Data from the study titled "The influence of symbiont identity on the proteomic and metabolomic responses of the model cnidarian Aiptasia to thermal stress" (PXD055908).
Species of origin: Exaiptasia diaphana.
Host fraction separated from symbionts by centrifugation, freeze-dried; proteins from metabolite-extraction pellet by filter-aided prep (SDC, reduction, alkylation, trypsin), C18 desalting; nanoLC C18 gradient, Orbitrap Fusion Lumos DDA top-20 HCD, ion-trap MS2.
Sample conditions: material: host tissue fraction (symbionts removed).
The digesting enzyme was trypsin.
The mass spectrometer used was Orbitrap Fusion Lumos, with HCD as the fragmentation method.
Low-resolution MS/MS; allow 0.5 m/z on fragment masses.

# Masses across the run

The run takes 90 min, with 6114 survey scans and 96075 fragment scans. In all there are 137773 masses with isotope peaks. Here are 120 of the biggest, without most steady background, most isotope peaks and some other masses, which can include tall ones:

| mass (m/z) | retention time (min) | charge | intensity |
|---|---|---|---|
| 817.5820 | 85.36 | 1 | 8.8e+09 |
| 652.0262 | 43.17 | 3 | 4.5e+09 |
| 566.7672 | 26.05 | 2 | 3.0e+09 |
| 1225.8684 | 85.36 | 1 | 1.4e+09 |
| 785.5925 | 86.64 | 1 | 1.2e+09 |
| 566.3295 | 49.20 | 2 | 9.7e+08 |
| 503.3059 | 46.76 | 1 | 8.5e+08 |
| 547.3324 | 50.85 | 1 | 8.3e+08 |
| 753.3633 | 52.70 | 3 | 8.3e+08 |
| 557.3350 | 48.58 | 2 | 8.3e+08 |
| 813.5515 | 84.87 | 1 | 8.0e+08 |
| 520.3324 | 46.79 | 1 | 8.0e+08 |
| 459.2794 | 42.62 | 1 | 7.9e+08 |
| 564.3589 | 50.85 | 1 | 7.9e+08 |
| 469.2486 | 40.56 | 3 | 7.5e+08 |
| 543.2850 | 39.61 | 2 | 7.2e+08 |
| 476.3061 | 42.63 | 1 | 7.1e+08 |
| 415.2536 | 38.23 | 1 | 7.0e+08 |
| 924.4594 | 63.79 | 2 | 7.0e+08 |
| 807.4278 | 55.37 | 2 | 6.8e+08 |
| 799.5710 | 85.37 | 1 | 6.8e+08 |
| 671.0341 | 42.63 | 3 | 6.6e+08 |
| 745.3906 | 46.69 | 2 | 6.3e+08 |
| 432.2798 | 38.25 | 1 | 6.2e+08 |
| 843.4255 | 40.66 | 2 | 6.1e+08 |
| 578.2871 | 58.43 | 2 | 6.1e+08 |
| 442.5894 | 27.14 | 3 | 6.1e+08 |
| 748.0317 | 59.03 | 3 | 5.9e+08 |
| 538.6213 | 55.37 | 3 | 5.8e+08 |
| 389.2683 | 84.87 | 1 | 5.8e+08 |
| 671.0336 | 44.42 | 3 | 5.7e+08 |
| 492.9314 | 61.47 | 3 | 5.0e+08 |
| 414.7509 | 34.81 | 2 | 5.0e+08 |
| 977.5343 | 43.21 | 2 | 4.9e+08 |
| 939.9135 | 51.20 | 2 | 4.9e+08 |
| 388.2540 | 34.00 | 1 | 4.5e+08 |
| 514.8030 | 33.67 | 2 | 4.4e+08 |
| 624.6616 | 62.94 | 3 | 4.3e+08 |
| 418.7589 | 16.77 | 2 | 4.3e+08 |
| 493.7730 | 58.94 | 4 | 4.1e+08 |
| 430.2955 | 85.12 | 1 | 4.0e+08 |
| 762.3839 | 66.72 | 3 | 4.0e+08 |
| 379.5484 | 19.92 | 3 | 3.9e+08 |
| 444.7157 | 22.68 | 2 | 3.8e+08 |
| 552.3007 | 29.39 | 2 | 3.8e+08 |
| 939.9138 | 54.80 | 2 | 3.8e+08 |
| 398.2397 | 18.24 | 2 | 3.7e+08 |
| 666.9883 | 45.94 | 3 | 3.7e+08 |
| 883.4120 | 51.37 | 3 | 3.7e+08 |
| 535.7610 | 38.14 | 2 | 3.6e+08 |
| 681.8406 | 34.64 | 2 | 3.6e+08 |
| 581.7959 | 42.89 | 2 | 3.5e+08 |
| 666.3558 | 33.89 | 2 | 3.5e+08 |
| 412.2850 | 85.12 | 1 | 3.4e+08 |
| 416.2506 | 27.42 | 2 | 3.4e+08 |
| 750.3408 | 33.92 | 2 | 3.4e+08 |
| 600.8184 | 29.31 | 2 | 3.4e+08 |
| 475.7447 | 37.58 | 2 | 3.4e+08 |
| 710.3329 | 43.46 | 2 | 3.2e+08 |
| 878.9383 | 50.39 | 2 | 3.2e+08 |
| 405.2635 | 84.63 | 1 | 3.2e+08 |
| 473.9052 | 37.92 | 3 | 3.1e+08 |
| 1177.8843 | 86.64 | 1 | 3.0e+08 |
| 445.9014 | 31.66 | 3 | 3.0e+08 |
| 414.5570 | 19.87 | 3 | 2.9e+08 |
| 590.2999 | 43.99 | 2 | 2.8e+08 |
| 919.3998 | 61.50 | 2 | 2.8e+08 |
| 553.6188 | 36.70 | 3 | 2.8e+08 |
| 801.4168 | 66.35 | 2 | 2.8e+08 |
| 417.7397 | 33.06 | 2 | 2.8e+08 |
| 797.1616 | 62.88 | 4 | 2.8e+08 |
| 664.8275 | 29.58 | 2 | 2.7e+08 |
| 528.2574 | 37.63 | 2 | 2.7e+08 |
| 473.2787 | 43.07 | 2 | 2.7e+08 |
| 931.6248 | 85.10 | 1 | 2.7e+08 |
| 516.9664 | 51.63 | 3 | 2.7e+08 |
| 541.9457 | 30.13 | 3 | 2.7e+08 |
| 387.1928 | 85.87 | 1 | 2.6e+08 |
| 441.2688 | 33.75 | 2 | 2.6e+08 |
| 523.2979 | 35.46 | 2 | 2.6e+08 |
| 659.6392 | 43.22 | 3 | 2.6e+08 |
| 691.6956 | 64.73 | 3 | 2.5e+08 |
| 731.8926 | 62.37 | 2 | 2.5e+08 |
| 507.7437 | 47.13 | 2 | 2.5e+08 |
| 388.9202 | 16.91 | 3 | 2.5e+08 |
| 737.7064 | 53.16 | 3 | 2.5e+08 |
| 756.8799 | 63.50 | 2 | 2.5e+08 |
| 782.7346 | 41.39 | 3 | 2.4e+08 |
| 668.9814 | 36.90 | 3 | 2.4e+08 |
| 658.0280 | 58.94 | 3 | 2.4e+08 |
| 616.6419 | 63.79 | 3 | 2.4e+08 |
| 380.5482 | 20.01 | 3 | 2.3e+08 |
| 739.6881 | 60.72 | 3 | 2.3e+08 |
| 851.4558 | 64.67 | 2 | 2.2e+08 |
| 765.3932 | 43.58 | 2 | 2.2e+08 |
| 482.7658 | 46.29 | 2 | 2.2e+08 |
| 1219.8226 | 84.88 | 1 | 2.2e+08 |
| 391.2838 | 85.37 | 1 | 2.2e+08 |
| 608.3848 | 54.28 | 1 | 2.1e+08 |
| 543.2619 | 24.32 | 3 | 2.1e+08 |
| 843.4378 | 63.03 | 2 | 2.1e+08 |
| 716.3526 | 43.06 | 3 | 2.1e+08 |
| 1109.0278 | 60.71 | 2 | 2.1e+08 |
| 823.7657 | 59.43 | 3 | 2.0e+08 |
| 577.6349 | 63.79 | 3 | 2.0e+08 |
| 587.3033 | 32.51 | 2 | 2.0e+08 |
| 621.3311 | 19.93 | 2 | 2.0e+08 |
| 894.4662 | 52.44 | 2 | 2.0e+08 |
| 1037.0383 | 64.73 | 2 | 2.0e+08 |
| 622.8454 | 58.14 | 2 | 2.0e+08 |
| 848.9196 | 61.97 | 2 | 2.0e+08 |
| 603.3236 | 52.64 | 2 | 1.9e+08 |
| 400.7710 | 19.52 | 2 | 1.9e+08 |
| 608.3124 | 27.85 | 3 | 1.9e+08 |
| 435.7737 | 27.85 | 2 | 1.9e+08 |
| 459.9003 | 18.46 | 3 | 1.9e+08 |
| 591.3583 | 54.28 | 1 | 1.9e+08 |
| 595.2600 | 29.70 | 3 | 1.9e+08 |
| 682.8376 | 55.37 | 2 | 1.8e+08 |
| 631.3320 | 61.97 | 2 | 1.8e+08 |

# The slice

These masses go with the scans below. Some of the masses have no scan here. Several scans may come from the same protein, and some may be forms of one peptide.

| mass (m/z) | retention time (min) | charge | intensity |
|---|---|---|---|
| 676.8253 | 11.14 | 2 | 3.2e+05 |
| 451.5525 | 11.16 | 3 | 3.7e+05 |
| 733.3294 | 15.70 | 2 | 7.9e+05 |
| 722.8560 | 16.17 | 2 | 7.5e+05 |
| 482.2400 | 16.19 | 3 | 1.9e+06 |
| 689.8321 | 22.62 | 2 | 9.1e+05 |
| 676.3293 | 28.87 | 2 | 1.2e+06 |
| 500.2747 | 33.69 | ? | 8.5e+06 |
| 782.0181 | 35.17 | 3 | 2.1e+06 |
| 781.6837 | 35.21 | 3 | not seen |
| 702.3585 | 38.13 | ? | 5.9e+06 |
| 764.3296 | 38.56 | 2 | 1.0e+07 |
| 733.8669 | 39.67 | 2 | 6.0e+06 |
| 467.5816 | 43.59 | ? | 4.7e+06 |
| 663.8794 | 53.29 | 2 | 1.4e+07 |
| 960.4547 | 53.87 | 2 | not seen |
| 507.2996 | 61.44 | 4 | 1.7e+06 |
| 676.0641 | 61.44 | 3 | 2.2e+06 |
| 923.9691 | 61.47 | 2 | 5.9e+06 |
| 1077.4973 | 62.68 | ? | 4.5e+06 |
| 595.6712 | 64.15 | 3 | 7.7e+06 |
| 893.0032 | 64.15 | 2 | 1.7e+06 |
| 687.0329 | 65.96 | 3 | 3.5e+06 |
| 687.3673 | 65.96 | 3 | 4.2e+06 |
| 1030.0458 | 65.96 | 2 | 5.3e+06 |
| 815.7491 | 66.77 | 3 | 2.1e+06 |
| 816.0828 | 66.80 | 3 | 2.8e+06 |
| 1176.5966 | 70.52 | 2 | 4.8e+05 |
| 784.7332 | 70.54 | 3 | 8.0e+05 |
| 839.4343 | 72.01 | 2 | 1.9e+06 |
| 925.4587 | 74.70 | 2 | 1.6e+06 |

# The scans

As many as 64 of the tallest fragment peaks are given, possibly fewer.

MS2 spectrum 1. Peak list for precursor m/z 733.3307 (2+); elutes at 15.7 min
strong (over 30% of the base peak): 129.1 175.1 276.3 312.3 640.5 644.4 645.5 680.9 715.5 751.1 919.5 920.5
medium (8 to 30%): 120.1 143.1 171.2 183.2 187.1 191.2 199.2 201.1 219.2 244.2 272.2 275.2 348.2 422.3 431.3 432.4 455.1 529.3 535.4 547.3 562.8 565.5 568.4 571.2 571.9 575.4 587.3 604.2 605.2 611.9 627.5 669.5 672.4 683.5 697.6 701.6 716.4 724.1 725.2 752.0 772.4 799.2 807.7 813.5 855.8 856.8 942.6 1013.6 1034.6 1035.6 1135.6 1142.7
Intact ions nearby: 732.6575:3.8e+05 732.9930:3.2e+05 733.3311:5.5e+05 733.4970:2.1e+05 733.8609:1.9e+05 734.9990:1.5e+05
Fragment annotation: y1 at 175.1 | y5 at 644.4 | y6 at 772.4 | y7 at 919.5 | y8 at 1034.6 | y9 at 1135.6 | y9 2+ at 568.4 | y10 2+ at 611.9 | y11 2+ at 640.5 | b2 at 187.1 | b3 at 244.2 | b5 at 432.4 | y2-H2O at 272.2 | b6-H2O at 529.3 | b6 or y4 at 547.3 | imm(F) at 120.1 | y5 isotope at 645.5 | y8 isotope at 1035.6
Sequences that fit: {"ADGSTDFQPEKDR": "99%"}

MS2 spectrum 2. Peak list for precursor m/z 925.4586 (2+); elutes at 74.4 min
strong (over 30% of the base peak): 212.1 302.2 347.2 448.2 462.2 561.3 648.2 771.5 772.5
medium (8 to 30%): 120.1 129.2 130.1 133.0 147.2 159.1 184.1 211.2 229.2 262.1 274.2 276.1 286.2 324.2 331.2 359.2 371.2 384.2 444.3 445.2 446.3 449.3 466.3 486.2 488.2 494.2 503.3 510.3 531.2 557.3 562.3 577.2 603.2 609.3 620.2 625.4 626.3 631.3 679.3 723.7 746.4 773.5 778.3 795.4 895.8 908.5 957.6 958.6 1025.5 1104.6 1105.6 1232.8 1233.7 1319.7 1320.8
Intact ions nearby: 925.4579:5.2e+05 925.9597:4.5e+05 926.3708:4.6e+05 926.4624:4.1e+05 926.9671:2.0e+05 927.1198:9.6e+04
Fragment annotation: y1 at 147.2 | y2 at 262.1 | y3 at 448.2 | y4 at 561.3 | y6 at 771.5 | y8 at 957.6 | y9 at 1104.6 | y11 at 1232.8 | y12 at 1319.7 | b4 at 384.2 | b5 at 531.2 | b8 at 746.4 | y1-H2O at 129.2 | y1-NH3 at 130.1 | a5 at 503.3 | imm(F) at 120.1 | imm(W) at 159.1 | y3 isotope at 449.3 | y4 isotope at 562.3 | y6 isotope at 772.5 | y8 isotope at 958.6 | y11 isotope at 1233.7 | y12 isotope at 1320.8
Sequences that fit: {"GDPNFSGAFSVPLLWDK": "99%"}

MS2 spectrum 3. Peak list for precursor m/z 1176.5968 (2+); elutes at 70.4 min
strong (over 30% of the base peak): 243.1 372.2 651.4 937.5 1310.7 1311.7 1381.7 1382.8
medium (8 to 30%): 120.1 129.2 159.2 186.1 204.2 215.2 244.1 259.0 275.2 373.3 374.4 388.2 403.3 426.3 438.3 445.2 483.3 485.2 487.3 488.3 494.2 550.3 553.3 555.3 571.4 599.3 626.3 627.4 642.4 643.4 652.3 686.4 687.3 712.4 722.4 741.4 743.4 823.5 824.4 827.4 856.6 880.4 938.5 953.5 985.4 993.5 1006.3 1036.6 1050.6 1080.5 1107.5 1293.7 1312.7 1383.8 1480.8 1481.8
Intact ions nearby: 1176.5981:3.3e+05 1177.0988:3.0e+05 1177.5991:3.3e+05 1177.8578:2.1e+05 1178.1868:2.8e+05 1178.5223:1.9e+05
Fragment annotation: y2 at 204.2 | y3 at 275.2 | y4 at 403.3 | y5 at 550.3 | y6 at 651.4 | y7 at 722.4 | y8 at 823.5 | y9 at 937.5 | y10 at 1050.6 | y12 at 1310.7 | y13 at 1381.7 | y14 at 1480.8 | b2 at 243.1 | b3 at 372.2 | b4 at 485.2 | b5 at 599.3 | b6 at 686.4 | y2-H2O at 186.1 | y12-NH3 at 1293.7 | b8-H2O at 953.5 | a2 at 215.2 | a5 at 571.4 | imm(F) at 120.1 | imm(W) at 159.2 | y6 isotope at 652.3 | y9 isotope at 938.5 | y12 isotope at 1311.7 | y13 isotope at 1382.8 | y14 isotope at 1481.8
Sequences that fit: {"IEEINSWVAPYLNTATFQAGK": "99%"}

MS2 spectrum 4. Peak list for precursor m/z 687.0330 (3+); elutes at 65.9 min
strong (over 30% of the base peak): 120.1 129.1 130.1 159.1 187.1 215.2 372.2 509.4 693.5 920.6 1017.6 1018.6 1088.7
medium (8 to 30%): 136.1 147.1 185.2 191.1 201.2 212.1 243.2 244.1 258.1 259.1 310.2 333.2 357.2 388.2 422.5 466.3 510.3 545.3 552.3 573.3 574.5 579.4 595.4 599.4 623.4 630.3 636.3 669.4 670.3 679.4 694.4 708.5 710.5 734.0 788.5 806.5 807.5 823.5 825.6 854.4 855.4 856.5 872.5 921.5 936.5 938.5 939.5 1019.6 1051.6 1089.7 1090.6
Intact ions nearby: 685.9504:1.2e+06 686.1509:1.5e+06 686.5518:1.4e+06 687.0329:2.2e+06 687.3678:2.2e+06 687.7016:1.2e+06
Fragment annotation: y1 at 147.1 | y2 at 310.2 | y4 at 466.3 | y5 at 579.4 | y6 at 693.5 | y7 at 806.5 | y8 at 920.6 | y9 at 1017.6 | y9 2+ at 509.4 | y10 at 1088.7 | b2 at 243.2 | b3 at 372.2 | b5 at 599.4 | b7 at 872.5 | y1-H2O at 129.1 | b7-H2O at 854.4 | a2 at 215.2 | imm(Y) at 136.1 | imm(W) at 159.1 | y6 isotope at 694.4 | y8 isotope at 921.5 | y9 isotope at 1018.6 | y10 isotope at 1089.7
Sequences that fit: {"IEEINSWVAPNINLGVYK": "99%"}

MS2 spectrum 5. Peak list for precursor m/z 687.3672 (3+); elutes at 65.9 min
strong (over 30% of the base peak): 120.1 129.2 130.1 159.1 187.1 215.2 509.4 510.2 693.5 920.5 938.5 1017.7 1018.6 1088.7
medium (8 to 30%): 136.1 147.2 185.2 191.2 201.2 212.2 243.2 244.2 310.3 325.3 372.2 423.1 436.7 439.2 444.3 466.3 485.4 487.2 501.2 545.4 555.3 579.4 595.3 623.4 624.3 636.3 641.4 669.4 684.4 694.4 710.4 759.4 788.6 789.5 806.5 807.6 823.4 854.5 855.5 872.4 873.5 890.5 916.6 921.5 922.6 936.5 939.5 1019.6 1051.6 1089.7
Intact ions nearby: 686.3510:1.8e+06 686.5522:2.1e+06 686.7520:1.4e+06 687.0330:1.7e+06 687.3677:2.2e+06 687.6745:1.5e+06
Fragment annotation: y1 at 147.2 | y2 at 310.3 | y4 at 466.3 | y5 at 579.4 | y6 at 693.5 | y7 at 806.5 | y8 at 920.5 | y9 at 1017.7 | y9 2+ at 509.4 | y10 at 1088.7 | b2 at 243.2 | b3 at 372.2 | b4 at 485.4 | b7 at 872.4 | y1-H2O at 129.2 | y1-NH3 at 130.1 | b6-NH3 at 669.4 | b7-H2O at 854.5 | a2 at 215.2 | imm(Y) at 136.1 | imm(W) at 159.1 | y6 isotope at 694.4 | b7-H2O isotope at 855.5 | y8 isotope at 921.5 | y9 isotope at 1018.6 | y10 isotope at 1089.7
Sequences that fit: {"IEEINSWVAPNINLGVYK as its M+1 isotope": "99%"}

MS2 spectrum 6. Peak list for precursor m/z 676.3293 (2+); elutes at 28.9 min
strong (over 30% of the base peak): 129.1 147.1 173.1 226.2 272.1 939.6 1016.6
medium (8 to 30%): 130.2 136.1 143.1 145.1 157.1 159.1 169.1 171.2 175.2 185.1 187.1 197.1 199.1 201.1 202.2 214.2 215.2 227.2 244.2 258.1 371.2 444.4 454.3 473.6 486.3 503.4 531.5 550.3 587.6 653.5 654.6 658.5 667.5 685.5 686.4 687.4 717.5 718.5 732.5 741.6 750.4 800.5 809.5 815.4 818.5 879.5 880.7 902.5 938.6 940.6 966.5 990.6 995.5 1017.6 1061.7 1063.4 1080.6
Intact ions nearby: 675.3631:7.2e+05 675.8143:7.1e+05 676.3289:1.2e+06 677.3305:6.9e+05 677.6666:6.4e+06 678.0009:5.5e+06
Fragment annotation: y1 at 175.2 | y4 at 550.3 | y6 at 750.4 | y7 at 879.5 | y8 at 966.5 | y9 at 1080.6 | b2 at 173.1 | b3 at 272.1 | y1-H2O at 157.1 | a2 at 145.1 | a3 at 244.2 | prec-H2O 2+ at 667.5
Sequences that fit: {"TAVNSESIDIM[Oxidation]R": "99%"}

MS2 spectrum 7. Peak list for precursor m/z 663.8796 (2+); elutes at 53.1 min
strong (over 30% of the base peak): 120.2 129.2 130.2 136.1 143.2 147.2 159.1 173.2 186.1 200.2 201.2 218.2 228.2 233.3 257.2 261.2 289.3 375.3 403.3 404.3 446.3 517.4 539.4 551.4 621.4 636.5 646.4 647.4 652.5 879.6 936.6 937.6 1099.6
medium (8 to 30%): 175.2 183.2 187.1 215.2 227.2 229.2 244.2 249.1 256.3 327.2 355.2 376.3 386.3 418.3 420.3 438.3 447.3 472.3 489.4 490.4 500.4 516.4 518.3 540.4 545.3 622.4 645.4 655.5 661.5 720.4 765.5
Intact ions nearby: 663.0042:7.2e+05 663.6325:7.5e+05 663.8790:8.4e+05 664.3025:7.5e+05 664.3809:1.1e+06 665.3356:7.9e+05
Fragment annotation: y1 at 175.2 | y5 at 539.4 | y6 at 652.5 | y7 at 765.5 | y8 at 879.6 | y9 at 936.6 | y10 at 1099.6 | b2 at 129.2 | b3 at 228.2 | b6-NH3 at 545.3 | a3 at 200.2 | a5 at 420.3 | imm(Y) at 136.1 | y5 isotope at 540.4 | y9 isotope at 937.6
Sequences that fit: {"AGVYGNIIPIGPR": "99%"}

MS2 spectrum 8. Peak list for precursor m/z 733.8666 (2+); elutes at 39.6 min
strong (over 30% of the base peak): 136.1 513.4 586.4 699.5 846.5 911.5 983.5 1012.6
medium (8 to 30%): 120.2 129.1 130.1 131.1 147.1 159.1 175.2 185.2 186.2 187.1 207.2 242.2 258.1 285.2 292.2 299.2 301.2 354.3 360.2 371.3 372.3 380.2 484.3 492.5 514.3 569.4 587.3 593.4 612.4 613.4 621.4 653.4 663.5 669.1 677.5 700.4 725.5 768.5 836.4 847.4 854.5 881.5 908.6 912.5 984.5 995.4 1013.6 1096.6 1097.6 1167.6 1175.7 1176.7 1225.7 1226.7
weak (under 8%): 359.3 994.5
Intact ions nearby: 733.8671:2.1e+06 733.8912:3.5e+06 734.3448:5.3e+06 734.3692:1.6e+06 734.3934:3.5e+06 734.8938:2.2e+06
Fragment annotation: y1 at 175.2 | y5 at 513.4 | y6 at 612.4 | y7 at 725.5 | y8 at 854.5 | y9 at 911.5 | y10 at 1012.6 | y11 at 1175.7 | b2 at 129.1 | b3 at 292.2 | y10-H2O at 994.5 | a12 at 1167.6 | imm(Y) at 136.1 | y5 isotope at 514.3 | y9 isotope at 912.5 | y10 isotope at 1013.6 | y11 isotope at 1176.7
Sequences that fit: {"AGYYTGEIVPSGPR": "99%"}

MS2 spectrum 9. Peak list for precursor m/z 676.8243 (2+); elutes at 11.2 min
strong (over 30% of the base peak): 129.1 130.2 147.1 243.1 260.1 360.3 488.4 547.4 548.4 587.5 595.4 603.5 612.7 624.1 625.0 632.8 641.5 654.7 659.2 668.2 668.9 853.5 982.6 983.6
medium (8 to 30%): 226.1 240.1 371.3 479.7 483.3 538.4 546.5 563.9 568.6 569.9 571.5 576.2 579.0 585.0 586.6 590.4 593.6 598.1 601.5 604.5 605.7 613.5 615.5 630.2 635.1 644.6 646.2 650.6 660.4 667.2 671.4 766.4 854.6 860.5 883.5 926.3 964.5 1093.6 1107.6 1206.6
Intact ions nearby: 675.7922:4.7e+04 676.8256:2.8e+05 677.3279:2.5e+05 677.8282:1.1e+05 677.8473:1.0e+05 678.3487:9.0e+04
Fragment annotation: y1 at 147.1 | y3 at 360.3 | y4 at 488.4 | y5 at 603.5 | y6 at 766.4 | y7 at 853.5 | y8 at 982.6 | y11 2+ at 641.5 | b2 at 129.1 | b3 at 243.1 | b4 at 371.3 | b10 at 1107.6 | b11 at 1206.6 | y8-H2O at 964.5 | y9-NH3 at 1093.6 | b3-NH3 at 226.1 | b5-NH3 at 483.3 | prec-H2O 2+ at 668.2 | y7 isotope at 854.6 | y8 isotope at 983.6
Sequences that fit: {"AGNQESYDKNVK": "99%"}

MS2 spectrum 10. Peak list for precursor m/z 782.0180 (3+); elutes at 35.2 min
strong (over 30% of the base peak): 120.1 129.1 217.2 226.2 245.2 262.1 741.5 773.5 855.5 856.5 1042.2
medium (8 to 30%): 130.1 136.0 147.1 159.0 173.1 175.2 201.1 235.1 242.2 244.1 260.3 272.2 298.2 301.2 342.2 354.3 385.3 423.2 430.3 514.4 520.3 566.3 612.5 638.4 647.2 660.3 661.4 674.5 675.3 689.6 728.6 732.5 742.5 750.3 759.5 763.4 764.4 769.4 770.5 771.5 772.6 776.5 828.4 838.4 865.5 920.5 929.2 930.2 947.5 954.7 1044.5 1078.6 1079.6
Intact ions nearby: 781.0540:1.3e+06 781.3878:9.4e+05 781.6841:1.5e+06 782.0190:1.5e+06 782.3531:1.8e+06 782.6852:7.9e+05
Fragment annotation: y1 at 147.1 | y2 at 260.3 | y3 at 423.2 | y6 at 741.5 | y7 at 855.5 | y8 at 954.7 | y16 2+ at 929.2 | b2 at 262.1 | b7 at 769.4 | b7 2+ at 385.3 | b9 at 1044.5 | y1-H2O at 129.1 | y2-H2O at 242.2 | y7-NH3 at 838.4 | b2-NH3 at 245.2 | b3-NH3 at 342.2 | b2-H2O or b4 2+ at 244.1 | imm(F) at 120.1 | imm(Y) at 136.0 | y7 isotope at 856.5
Sequences that fit: {"FNPQKPGC[Carbamidomethyl]DEDTVNGC[Carbamidomethyl]TYLK as its M+1 isotope": "98%"}

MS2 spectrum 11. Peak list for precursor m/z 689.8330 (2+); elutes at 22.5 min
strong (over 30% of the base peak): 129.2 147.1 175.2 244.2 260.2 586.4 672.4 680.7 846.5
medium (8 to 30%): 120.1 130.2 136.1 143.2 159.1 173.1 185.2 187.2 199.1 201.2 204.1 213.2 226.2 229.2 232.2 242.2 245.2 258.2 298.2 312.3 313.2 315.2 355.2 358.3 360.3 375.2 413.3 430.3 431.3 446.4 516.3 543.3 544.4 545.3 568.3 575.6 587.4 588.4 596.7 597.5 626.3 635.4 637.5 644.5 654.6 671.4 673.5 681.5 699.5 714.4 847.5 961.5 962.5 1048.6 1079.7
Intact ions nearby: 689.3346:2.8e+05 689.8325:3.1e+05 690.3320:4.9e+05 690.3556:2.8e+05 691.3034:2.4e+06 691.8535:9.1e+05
Fragment annotation: y1 at 175.2 | y2 at 232.2 | y3 at 360.3 | y5 at 586.4 | y6 at 699.5 | y7 at 846.5 | y8 at 961.5 | y9 at 1048.6 | y12 2+ at 654.6 | b2 at 187.2 | b3 at 244.2 | b3-H2O at 226.2 | a2 at 159.1 | y10 2+ or y5-H2O at 568.3 | prec-H2O 2+ at 680.7 | imm(F) at 120.1 | y5 isotope at 587.4 | y7 isotope at 847.5
Sequences that fit: {"ADGSSDFLPEKGR": "99%"}

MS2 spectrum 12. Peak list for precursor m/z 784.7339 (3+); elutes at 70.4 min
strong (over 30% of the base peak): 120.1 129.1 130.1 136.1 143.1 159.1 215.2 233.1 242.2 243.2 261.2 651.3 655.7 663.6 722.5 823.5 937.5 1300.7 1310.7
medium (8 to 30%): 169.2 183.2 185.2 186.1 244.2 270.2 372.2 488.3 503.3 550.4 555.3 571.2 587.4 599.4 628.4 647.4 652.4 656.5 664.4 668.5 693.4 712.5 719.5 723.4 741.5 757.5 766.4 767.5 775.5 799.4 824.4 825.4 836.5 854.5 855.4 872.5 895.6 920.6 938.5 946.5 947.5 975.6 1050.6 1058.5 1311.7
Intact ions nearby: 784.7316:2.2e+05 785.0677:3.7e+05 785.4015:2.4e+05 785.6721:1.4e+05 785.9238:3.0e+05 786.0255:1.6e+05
Same neutral mass as scan 3, at another charge and at about the same time. Recurring here: that scan's b5, y5, y6, y7, y8, y9, y10 and y12.
Fragment annotation: y5 at 550.4 | y6 at 651.3 | y7 at 722.5 | y8 at 823.5 | y9 at 937.5 | y10 at 1050.6 | y12 at 1310.7 | y12 2+ at 655.7 | b3 at 372.2 | b5 at 599.4 | b7 at 872.5 | b17 2+ at 975.6 | y1-H2O at 129.1 | y2-H2O at 186.1 | b7-H2O at 854.5 | a2 at 215.2 | imm(F) at 120.1 | imm(Y) at 136.1 | imm(W) at 159.1 | y7 isotope at 723.4 | y8 isotope at 824.4 | y9 isotope at 938.5 | y12 isotope at 1311.7
Sequences that fit: {"IEEINSWVAPYLNTATFQAGK": "99%"}

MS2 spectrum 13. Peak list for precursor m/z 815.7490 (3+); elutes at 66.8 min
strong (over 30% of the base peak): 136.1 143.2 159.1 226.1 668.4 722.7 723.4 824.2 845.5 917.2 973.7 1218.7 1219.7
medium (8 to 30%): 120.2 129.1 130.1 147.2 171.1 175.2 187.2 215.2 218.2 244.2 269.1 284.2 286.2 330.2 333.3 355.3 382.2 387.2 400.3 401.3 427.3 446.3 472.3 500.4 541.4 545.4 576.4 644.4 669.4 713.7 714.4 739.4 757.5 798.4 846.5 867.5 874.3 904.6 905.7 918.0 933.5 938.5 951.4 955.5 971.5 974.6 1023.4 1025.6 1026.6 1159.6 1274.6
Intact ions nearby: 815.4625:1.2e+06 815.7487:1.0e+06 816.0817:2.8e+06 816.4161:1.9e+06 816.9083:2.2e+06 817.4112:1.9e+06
Fragment annotation: y1 at 147.2 | y2 at 333.3 | y5 at 576.4 | y8 at 845.5 | y11 at 1159.6 | y12 at 1274.6 | y15 2+ at 824.2 | y17 2+ at 917.2 | y19 2+ at 1023.4 | b2 at 171.1 | b3 at 286.2 | b4 at 401.3 | b5 at 500.4 | y1-H2O at 129.1 | a2 at 143.2 | a5 at 472.3 | y18 2+ or y9 at 973.7 | imm(W) at 159.1 | y8 isotope at 846.5
Sequences that fit: {"GLDDVISVC[Carbamidomethyl]VLDSVKPATGEGWK": "99%"}

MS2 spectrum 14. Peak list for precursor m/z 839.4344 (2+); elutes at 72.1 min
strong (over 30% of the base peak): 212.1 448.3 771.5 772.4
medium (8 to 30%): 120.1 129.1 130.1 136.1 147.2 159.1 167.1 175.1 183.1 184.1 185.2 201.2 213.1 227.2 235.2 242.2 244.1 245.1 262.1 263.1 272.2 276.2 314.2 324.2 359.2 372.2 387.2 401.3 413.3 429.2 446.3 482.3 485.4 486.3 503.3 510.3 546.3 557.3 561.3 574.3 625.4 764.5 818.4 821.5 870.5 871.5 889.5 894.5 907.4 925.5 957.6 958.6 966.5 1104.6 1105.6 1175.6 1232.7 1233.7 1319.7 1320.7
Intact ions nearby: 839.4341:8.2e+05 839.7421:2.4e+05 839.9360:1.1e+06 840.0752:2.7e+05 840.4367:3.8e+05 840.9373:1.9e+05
Against scan 2, this peptide measures about 172.05 Da lighter. Shared peaks include that scan's y2, y3, y4, y6, y8, y9, y11 and y12. Moved by the same mass: that scan's b4 to 212.1 (b2 here), b5 to 359.2 (b3 here), b8 to 574.3 (b6 here).
Fragment annotation: y1 at 147.2 | y2 at 262.1 | y3 at 448.3 | y4 at 561.3 | y6 at 771.5 | y7 at 870.5 | y8 at 957.6 | y9 at 1104.6 | y10 at 1175.6 | y11 at 1232.7 | y12 at 1319.7 | b2 at 212.1 | b3 at 359.2 | b4 at 446.3 | b5 at 503.3 | b6 at 574.3 | b9 at 907.4 | y1-H2O at 129.1 | y2-H2O at 244.1 | b4-NH3 at 429.2 | b6-NH3 at 557.3 | b9-H2O at 889.5 | a2 at 184.1 | a6 at 546.3 | imm(F) at 120.1 | imm(W) at 159.1 | y6 isotope at 772.4 | y7 isotope at 871.5 | y8 isotope at 958.6 | y9 isotope at 1105.6 | y11 isotope at 1233.7 | y12 isotope at 1320.7
Sequences that fit: {"PNFSGAFSVPLLWDK": "99%"}

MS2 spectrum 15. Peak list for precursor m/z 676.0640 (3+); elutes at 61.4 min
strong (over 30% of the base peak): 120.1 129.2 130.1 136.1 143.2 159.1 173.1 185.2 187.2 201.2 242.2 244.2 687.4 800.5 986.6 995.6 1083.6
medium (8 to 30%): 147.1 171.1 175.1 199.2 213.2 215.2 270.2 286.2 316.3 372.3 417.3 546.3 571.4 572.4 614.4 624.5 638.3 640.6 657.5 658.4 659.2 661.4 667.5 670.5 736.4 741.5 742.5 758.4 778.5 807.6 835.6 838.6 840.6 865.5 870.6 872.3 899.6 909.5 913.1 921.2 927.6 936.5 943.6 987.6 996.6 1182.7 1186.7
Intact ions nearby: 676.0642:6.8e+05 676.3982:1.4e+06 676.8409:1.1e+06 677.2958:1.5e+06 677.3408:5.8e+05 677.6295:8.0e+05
Fragment annotation: y1 at 147.1 | y2 at 244.2 | y3 at 372.3 | y5 at 572.4 | y6 at 687.4 | y7 at 800.5 | y8 at 899.6 | y9 at 986.6 | y11 at 1186.7 | b2 at 242.2 | b7 at 741.5 | b8 at 840.6 | b9 at 927.6 | y1-H2O at 129.2 | b9-H2O at 909.5 | b13-H2O 2+ at 661.4 | y9 isotope at 987.6
Sequences that fit: {"LKGLDDVVSISVLDSIKPK": "99%"}

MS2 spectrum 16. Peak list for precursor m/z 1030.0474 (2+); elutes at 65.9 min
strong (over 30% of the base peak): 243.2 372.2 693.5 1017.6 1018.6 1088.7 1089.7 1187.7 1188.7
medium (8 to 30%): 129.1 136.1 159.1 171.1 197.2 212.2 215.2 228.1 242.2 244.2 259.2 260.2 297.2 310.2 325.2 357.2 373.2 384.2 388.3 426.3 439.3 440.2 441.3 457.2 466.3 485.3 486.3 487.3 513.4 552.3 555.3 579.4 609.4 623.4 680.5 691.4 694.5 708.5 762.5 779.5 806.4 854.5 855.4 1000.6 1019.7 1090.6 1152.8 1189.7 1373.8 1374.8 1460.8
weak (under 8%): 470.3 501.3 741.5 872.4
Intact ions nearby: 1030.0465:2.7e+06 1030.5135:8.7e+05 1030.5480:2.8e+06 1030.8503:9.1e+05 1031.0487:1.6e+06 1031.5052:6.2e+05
The same neutral mass as scan 4, in a different charge state and at about the same time. The peaks in common include scan 4's b7, y2, y4, y5, y6, y7, y9 and y10.
Fragment annotation: y2 at 310.2 | y4 at 466.3 | y5 at 579.4 | y6 at 693.5 | y7 at 806.4 | y9 at 1017.6 | y10 at 1088.7 | y11 at 1187.7 | y12 at 1373.8 | y13 at 1460.8 | b2 at 243.2 | b3 at 372.2 | b4 at 485.3 | b7 at 872.4 | y1-H2O at 129.1 | y9-NH3 at 1000.6 | b7-H2O at 854.5 | a2 at 215.2 | a4 at 457.2 | imm(Y) at 136.1 | imm(W) at 159.1 | b3 isotope at 373.2 | y6 isotope at 694.5 | y9 isotope at 1018.6 | y10 isotope at 1089.7 | y11 isotope at 1188.7 | y12 isotope at 1374.8
Sequences that fit: {"IEEINSWVAPNINLGVYK": "99%"}

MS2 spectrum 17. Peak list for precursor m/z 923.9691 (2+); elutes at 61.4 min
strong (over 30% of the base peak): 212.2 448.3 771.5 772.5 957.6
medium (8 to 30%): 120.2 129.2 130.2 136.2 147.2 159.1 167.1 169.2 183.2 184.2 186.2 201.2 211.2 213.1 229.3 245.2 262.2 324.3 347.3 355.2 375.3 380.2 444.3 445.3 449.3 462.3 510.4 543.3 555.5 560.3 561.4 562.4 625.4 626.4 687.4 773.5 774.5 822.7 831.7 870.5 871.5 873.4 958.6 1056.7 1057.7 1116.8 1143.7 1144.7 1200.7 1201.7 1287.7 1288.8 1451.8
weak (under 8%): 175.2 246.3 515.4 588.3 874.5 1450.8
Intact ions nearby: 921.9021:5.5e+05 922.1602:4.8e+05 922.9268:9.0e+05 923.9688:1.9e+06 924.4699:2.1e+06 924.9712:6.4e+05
Fragment annotation: y1 at 147.2 | y2 at 262.2 | y3 at 448.3 | y4 at 561.4 | y6 at 771.5 | y7 at 870.5 | y8 at 957.6 | y9 at 1056.7 | y10 at 1143.7 | y11 at 1200.7 | y12 at 1287.7 | y13 at 1450.8 | y15 2+ at 831.7 | b2 at 186.2 | b5 at 560.3 | y1-H2O at 129.2 | y2-NH3 at 245.2 | b2-NH3 at 169.2 | b4-NH3 at 380.2 | b7-NH3 at 687.4 | b9-NH3 at 873.4 | b5-NH3 or y4-H2O at 543.3 | imm(Y) at 136.2 | imm(W) at 159.1 | y3 isotope at 449.3 | y4 isotope at 562.4 | y6 isotope at 772.5 | y8 isotope at 958.6 | y9 isotope at 1057.7 | y10 isotope at 1144.7 | y11 isotope at 1201.7 | y12 isotope at 1288.8 | y13 isotope at 1451.8
Sequences that fit: {"ANPNYSGSVSVPLLWDK": "99%"}

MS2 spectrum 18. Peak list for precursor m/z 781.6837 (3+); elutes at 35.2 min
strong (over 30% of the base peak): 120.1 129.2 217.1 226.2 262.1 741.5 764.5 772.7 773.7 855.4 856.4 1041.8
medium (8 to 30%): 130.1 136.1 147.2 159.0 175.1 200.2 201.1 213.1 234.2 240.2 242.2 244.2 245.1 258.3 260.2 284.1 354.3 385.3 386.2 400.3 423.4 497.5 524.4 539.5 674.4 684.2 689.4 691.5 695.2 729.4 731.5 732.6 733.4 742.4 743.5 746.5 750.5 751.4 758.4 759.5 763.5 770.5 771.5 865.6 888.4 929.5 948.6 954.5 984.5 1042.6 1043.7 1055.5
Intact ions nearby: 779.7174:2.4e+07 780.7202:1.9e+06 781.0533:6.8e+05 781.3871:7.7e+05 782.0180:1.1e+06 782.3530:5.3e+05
Fragment annotation: y1 at 147.2 | y2 at 260.2 | y3 at 423.4 | y4 at 524.4 | y6 at 741.5 | y7 at 855.4 | y8 at 954.5 | y9 at 1055.5 | y18 2+ at 1041.8 | b2 at 262.1 | b7 2+ at 385.3 | y1-H2O at 129.2 | y2-H2O at 242.2 | b2-NH3 at 245.1 | a2 at 234.2 | b2-H2O or b4 2+ at 244.2 | imm(F) at 120.1 | imm(Y) at 136.1 | y6 isotope at 742.4 | y7 isotope at 856.4
Sequences that fit: {"FNPQKPGC[Carbamidomethyl]DEDTVNGC[Carbamidomethyl]TYLK": "99%"}

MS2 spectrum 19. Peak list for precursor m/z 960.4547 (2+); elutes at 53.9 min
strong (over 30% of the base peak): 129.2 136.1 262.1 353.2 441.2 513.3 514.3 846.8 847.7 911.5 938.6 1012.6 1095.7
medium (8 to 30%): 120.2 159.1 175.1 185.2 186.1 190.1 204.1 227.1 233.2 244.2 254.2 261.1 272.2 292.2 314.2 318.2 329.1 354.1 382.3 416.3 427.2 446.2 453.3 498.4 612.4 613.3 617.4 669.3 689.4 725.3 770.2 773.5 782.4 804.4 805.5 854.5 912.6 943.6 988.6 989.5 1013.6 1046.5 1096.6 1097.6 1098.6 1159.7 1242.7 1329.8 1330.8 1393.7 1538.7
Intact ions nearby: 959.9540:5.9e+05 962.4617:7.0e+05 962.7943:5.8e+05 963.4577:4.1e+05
Fragment annotation: y1 at 175.1 | y2 at 272.2 | y3 at 329.1 | y4 at 416.3 | y5 at 513.3 | y6 at 612.4 | y8 at 854.5 | y9 at 911.5 | y10 at 1012.6 | y11 at 1159.7 | y13 at 1393.7 | b2 at 129.2 | b3 at 292.2 | b6 at 613.3 | y2-H2O at 254.2 | a4 at 427.2 | imm(F) at 120.2 | imm(Y) at 136.1 | y5 isotope at 514.3 | y9 isotope at 912.6 | y10 isotope at 1013.6
Sequences that fit: {"AGYYASFM[Oxidation]TGEIVPSGPR as its M+1 isotope": "99%"}

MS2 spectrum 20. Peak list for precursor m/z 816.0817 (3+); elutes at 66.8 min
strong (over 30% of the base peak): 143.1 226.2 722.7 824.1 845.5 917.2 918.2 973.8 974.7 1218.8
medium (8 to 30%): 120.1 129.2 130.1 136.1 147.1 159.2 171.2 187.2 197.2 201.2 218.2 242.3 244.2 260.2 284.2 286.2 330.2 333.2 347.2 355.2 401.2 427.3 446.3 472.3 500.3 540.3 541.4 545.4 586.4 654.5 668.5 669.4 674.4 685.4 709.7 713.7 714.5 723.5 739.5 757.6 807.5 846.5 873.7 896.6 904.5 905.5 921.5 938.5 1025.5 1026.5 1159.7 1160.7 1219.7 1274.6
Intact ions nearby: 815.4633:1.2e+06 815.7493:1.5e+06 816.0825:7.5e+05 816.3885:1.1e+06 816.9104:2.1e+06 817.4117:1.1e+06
Fragment annotation: y1 at 147.1 | y2 at 333.2 | y4 2+ at 260.2 | y8 at 845.5 | y11 at 1159.7 | y12 at 1274.6 | y15 2+ at 824.1 | y16 2+ at 873.7 | y17 2+ at 917.2 | y18 2+ at 973.8 | b2 at 171.2 | b3 at 286.2 | b4 at 401.2 | b5 at 500.3 | b11 2+ at 586.4 | y1-H2O at 129.2 | y13-H2O 2+ at 685.4 | a2 at 143.1 | a5 at 472.3 | imm(W) at 159.2 | y8 isotope at 846.5 | y11 isotope at 1160.7
Sequences that fit: {"GLDDVISVC[Carbamidomethyl]VLDSVKPATGEGWK as its M+1 isotope": "99%"}

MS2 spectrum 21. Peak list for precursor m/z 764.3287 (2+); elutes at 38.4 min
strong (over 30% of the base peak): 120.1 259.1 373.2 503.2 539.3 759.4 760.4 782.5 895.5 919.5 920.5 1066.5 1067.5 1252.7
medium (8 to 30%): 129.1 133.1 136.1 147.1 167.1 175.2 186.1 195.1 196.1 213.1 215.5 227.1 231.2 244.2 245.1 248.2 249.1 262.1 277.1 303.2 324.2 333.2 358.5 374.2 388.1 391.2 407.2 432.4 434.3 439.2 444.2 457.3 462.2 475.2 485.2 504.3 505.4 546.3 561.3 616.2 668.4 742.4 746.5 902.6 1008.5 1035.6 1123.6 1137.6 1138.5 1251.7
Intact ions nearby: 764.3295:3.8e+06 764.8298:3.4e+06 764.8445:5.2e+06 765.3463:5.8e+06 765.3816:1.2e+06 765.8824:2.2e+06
Fragment annotation: y1 at 175.2 | y2 at 303.2 | y3 at 432.4 | y4 at 561.3 | y6 at 759.4 | y7 at 919.5 | y8 at 1066.5 | y9 at 1137.6 | y10 at 1251.7 | b2 at 277.1 | b3 at 391.2 | b4 at 462.2 | y6-NH3 at 742.4 | b2-H2O at 259.1 | b3-H2O at 373.2 | b4-H2O at 444.2 | a2 at 249.1 | a4 at 434.3 | imm(F) at 120.1 | y6 isotope at 760.4 | y7 isotope at 920.5 | y8 isotope at 1067.5 | y9 isotope at 1138.5
Sequences that fit: {"EFNAFC[Carbamidomethyl]PTEEQR": "99%"}

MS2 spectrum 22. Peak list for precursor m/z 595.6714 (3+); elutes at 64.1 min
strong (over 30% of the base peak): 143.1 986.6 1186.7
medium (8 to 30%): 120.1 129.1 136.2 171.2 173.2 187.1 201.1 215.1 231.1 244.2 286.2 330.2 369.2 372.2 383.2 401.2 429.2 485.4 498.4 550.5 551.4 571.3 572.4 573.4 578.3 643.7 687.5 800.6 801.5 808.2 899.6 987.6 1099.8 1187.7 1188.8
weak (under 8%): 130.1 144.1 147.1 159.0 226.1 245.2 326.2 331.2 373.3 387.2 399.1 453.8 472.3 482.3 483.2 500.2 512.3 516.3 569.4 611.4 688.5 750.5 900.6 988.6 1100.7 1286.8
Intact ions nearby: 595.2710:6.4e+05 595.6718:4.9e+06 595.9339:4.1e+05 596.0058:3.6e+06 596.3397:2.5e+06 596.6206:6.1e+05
Compared with scan 15, this peptide measures about 241.18 Da lighter. The peaks in common include that scan's y2, y3, y5, y6, y7, y8, y9 and y11. Moved by the same mass: scan 15's b7 to 500.2 (b5 here).
Fragment annotation: y1 at 147.1 | y2 at 244.2 | y3 at 372.2 | y4 at 485.4 | y5 at 572.4 | y6 at 687.5 | y7 at 800.6 | y8 at 899.6 | y9 at 986.6 | y10 at 1099.8 | y10 2+ at 550.5 | y11 at 1186.7 | y12 2+ at 643.7 | y14 2+ at 750.5 | y15 2+ at 808.2 | b2 at 171.2 | b3 at 286.2 | b4 at 401.2 | b4 2+ at 201.1 | b5 at 500.2 | y1-H2O at 129.1 | y2-H2O at 226.1 | b4-H2O at 383.2 | b5-H2O at 482.3 | a2 at 143.1 | a5 at 472.3 | y5 isotope at 573.4 | y6 isotope at 688.5 | y7 isotope at 801.5 | y8 isotope at 900.6 | y9 isotope at 987.6 | y10 isotope at 1100.7 | y11 isotope at 1187.7
Sequences that fit: {"GLDDVVSISVLDSIKPK": "99%"}

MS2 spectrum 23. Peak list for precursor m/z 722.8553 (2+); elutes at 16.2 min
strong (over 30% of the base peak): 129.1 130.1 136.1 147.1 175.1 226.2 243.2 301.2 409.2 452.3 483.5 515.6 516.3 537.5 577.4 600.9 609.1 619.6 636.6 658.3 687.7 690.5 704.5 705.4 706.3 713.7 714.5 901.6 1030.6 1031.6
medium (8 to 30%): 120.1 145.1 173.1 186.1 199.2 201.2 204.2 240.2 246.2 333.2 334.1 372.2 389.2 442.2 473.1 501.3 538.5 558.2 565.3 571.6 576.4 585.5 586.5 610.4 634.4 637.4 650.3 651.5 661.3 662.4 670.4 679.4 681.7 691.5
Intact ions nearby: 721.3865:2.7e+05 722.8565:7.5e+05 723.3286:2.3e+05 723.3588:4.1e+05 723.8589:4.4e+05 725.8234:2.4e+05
Fragment annotation: y1 at 147.1 | y2 at 246.2 | y3 at 409.2 | y4 at 537.5 | y5 at 651.5 | y7 at 901.6 | y8 at 1030.6 | y11 2+ at 687.7 | b2 at 173.1 | y1-H2O at 129.1 | y5-NH3 at 634.4 | a2 at 145.1 | prec-H2O 2+ at 713.7 | imm(Y) at 136.1 | y8 isotope at 1031.6
Sequences that fit: {"ATNQESYNKYVK": "99%"}

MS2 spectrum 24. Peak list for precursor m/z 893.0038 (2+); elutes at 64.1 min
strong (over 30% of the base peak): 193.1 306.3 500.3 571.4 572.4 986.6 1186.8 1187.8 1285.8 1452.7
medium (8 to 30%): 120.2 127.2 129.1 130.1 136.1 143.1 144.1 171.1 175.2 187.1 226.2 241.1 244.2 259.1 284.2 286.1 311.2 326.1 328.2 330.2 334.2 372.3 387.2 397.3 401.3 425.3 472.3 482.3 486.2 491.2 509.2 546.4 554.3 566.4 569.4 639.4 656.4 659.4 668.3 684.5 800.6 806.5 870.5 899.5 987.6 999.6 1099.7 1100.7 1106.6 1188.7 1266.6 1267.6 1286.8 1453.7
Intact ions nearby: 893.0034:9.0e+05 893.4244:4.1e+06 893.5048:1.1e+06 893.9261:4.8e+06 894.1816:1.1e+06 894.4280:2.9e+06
The same neutral mass as scan 22, in a different charge state and at about the same time. Recurring here: that scan's b5, y2, y3, y7, y8, y9, y10 and y11.
Fragment annotation: y2 at 244.2 | y3 at 372.3 | y7 at 800.6 | y8 at 899.5 | y9 at 986.6 | y10 at 1099.7 | y11 at 1186.8 | y12 at 1285.8 | b2 at 171.1 | b3 at 286.1 | b4 at 401.3 | b5 at 500.3 | y1-H2O at 129.1 | y1-NH3 at 130.1 | y2-H2O at 226.2 | b5-H2O at 482.3 | b7-H2O at 668.3 | a2 at 143.1 | a5 at 472.3 | a6 at 571.4 | y9 isotope at 987.6 | y10 isotope at 1100.7 | y11 isotope at 1187.8 | y12 isotope at 1286.8
Sequences that fit: {"GLDDVVSISVLDSIKPK": "99%"}

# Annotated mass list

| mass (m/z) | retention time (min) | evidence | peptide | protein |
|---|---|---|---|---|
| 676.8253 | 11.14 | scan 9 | AGNQESYDKNVK | GST C-terminal domain-containing protein (A0A913Y6X6) |
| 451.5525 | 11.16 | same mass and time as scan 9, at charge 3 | AGNQESYDKNVK | GST C-terminal domain-containing protein (A0A913Y6X6) |
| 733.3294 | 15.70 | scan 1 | ADGSTDFQPEKDR | GST C-terminal domain-containing protein (A0A913Y6X6) |
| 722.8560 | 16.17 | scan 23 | ATNQESYNKYVK | GST C-terminal domain-containing protein (A0A913Y6X6) |
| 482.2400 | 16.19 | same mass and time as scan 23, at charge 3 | ATNQESYNKYVK | GST C-terminal domain-containing protein (A0A913Y6X6) |
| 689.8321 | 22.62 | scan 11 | ADGSSDFLPEKGR | GST C-terminal domain-containing protein (A0A913Y6X6) |
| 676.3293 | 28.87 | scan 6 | TAVNSESIDIM[Oxidation]R | GST C-terminal domain-containing protein (A0A913Y6X6) |
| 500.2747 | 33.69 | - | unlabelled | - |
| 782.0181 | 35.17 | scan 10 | FNPQKPGC[Carbamidomethyl]DEDTVNGC[Carbamidomethyl]TYLK as its M+1 isotope | GST C-terminal domain-containing protein (A0A913Y6X6) |
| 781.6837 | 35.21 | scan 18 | FNPQKPGC[Carbamidomethyl]DEDTVNGC[Carbamidomethyl]TYLK | GST C-terminal domain-containing protein (A0A913Y6X6) |
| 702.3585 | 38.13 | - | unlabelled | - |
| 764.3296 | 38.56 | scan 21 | EFNAFC[Carbamidomethyl]PTEEQR | GST C-terminal domain-containing protein (A0A913Y6X6) |
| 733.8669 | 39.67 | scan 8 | AGYYTGEIVPSGPR | a variant or close relative of GST C-terminal domain-containing protein (A0A913Y6X6) |
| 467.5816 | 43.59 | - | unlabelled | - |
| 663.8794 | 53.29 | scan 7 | AGVYGNIIPIGPR | GST C-terminal domain-containing protein (A0A913Y6X6) |
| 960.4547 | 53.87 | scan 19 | AGYYASFM[Oxidation]TGEIVPSGPR as its M+1 isotope | GST C-terminal domain-containing protein (A0A913Y6X6) |
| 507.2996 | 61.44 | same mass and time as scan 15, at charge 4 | LKGLDDVVSISVLDSIKPK | GST C-terminal domain-containing protein (A0A913Y6X6) |
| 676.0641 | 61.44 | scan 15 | LKGLDDVVSISVLDSIKPK | GST C-terminal domain-containing protein (A0A913Y6X6) |
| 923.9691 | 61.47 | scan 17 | ANPNYSGSVSVPLLWDK | GST C-terminal domain-containing protein (A0A913Y6X6) |
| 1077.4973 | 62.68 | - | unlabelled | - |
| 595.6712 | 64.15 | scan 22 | GLDDVVSISVLDSIKPK | GST C-terminal domain-containing protein (A0A913Y6X6) |
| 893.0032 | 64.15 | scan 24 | GLDDVVSISVLDSIKPK | GST C-terminal domain-containing protein (A0A913Y6X6) |
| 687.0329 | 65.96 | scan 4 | IEEINSWVAPNINLGVYK | GST C-terminal domain-containing protein (A0A913Y6X6) |
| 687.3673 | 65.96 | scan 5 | IEEINSWVAPNINLGVYK as its M+1 isotope | GST C-terminal domain-containing protein (A0A913Y6X6) |
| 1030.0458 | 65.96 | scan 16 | IEEINSWVAPNINLGVYK | GST C-terminal domain-containing protein (A0A913Y6X6) |
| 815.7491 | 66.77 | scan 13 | GLDDVISVC[Carbamidomethyl]VLDSVKPATGEGWK | GST C-terminal domain-containing protein (A0A913Y6X6) |
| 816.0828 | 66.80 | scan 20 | GLDDVISVC[Carbamidomethyl]VLDSVKPATGEGWK as its M+1 isotope | GST C-terminal domain-containing protein (A0A913Y6X6) |
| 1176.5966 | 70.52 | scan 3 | IEEINSWVAPYLNTATFQAGK | GST C-terminal domain-containing protein (A0A913Y6X6) |
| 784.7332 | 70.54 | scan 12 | IEEINSWVAPYLNTATFQAGK | GST C-terminal domain-containing protein (A0A913Y6X6) |
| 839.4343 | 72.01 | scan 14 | PNFSGAFSVPLLWDK | GST C-terminal domain-containing protein (A0A913Y6X6) |
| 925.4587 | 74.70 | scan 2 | GDPNFSGAFSVPLLWDK | GST C-terminal domain-containing protein (A0A913Y6X6) |

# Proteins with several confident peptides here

- Scans 1, 2, 3, 4, 5, 6, 7, 8, 9, 10, 11, 12, 13, 14, 15, 16, 17, 18, 19, 20, 21, 22, 23 and 24: 18 peptides of GST C-terminal domain-containing protein (A0A913Y6X6) or of its close relatives.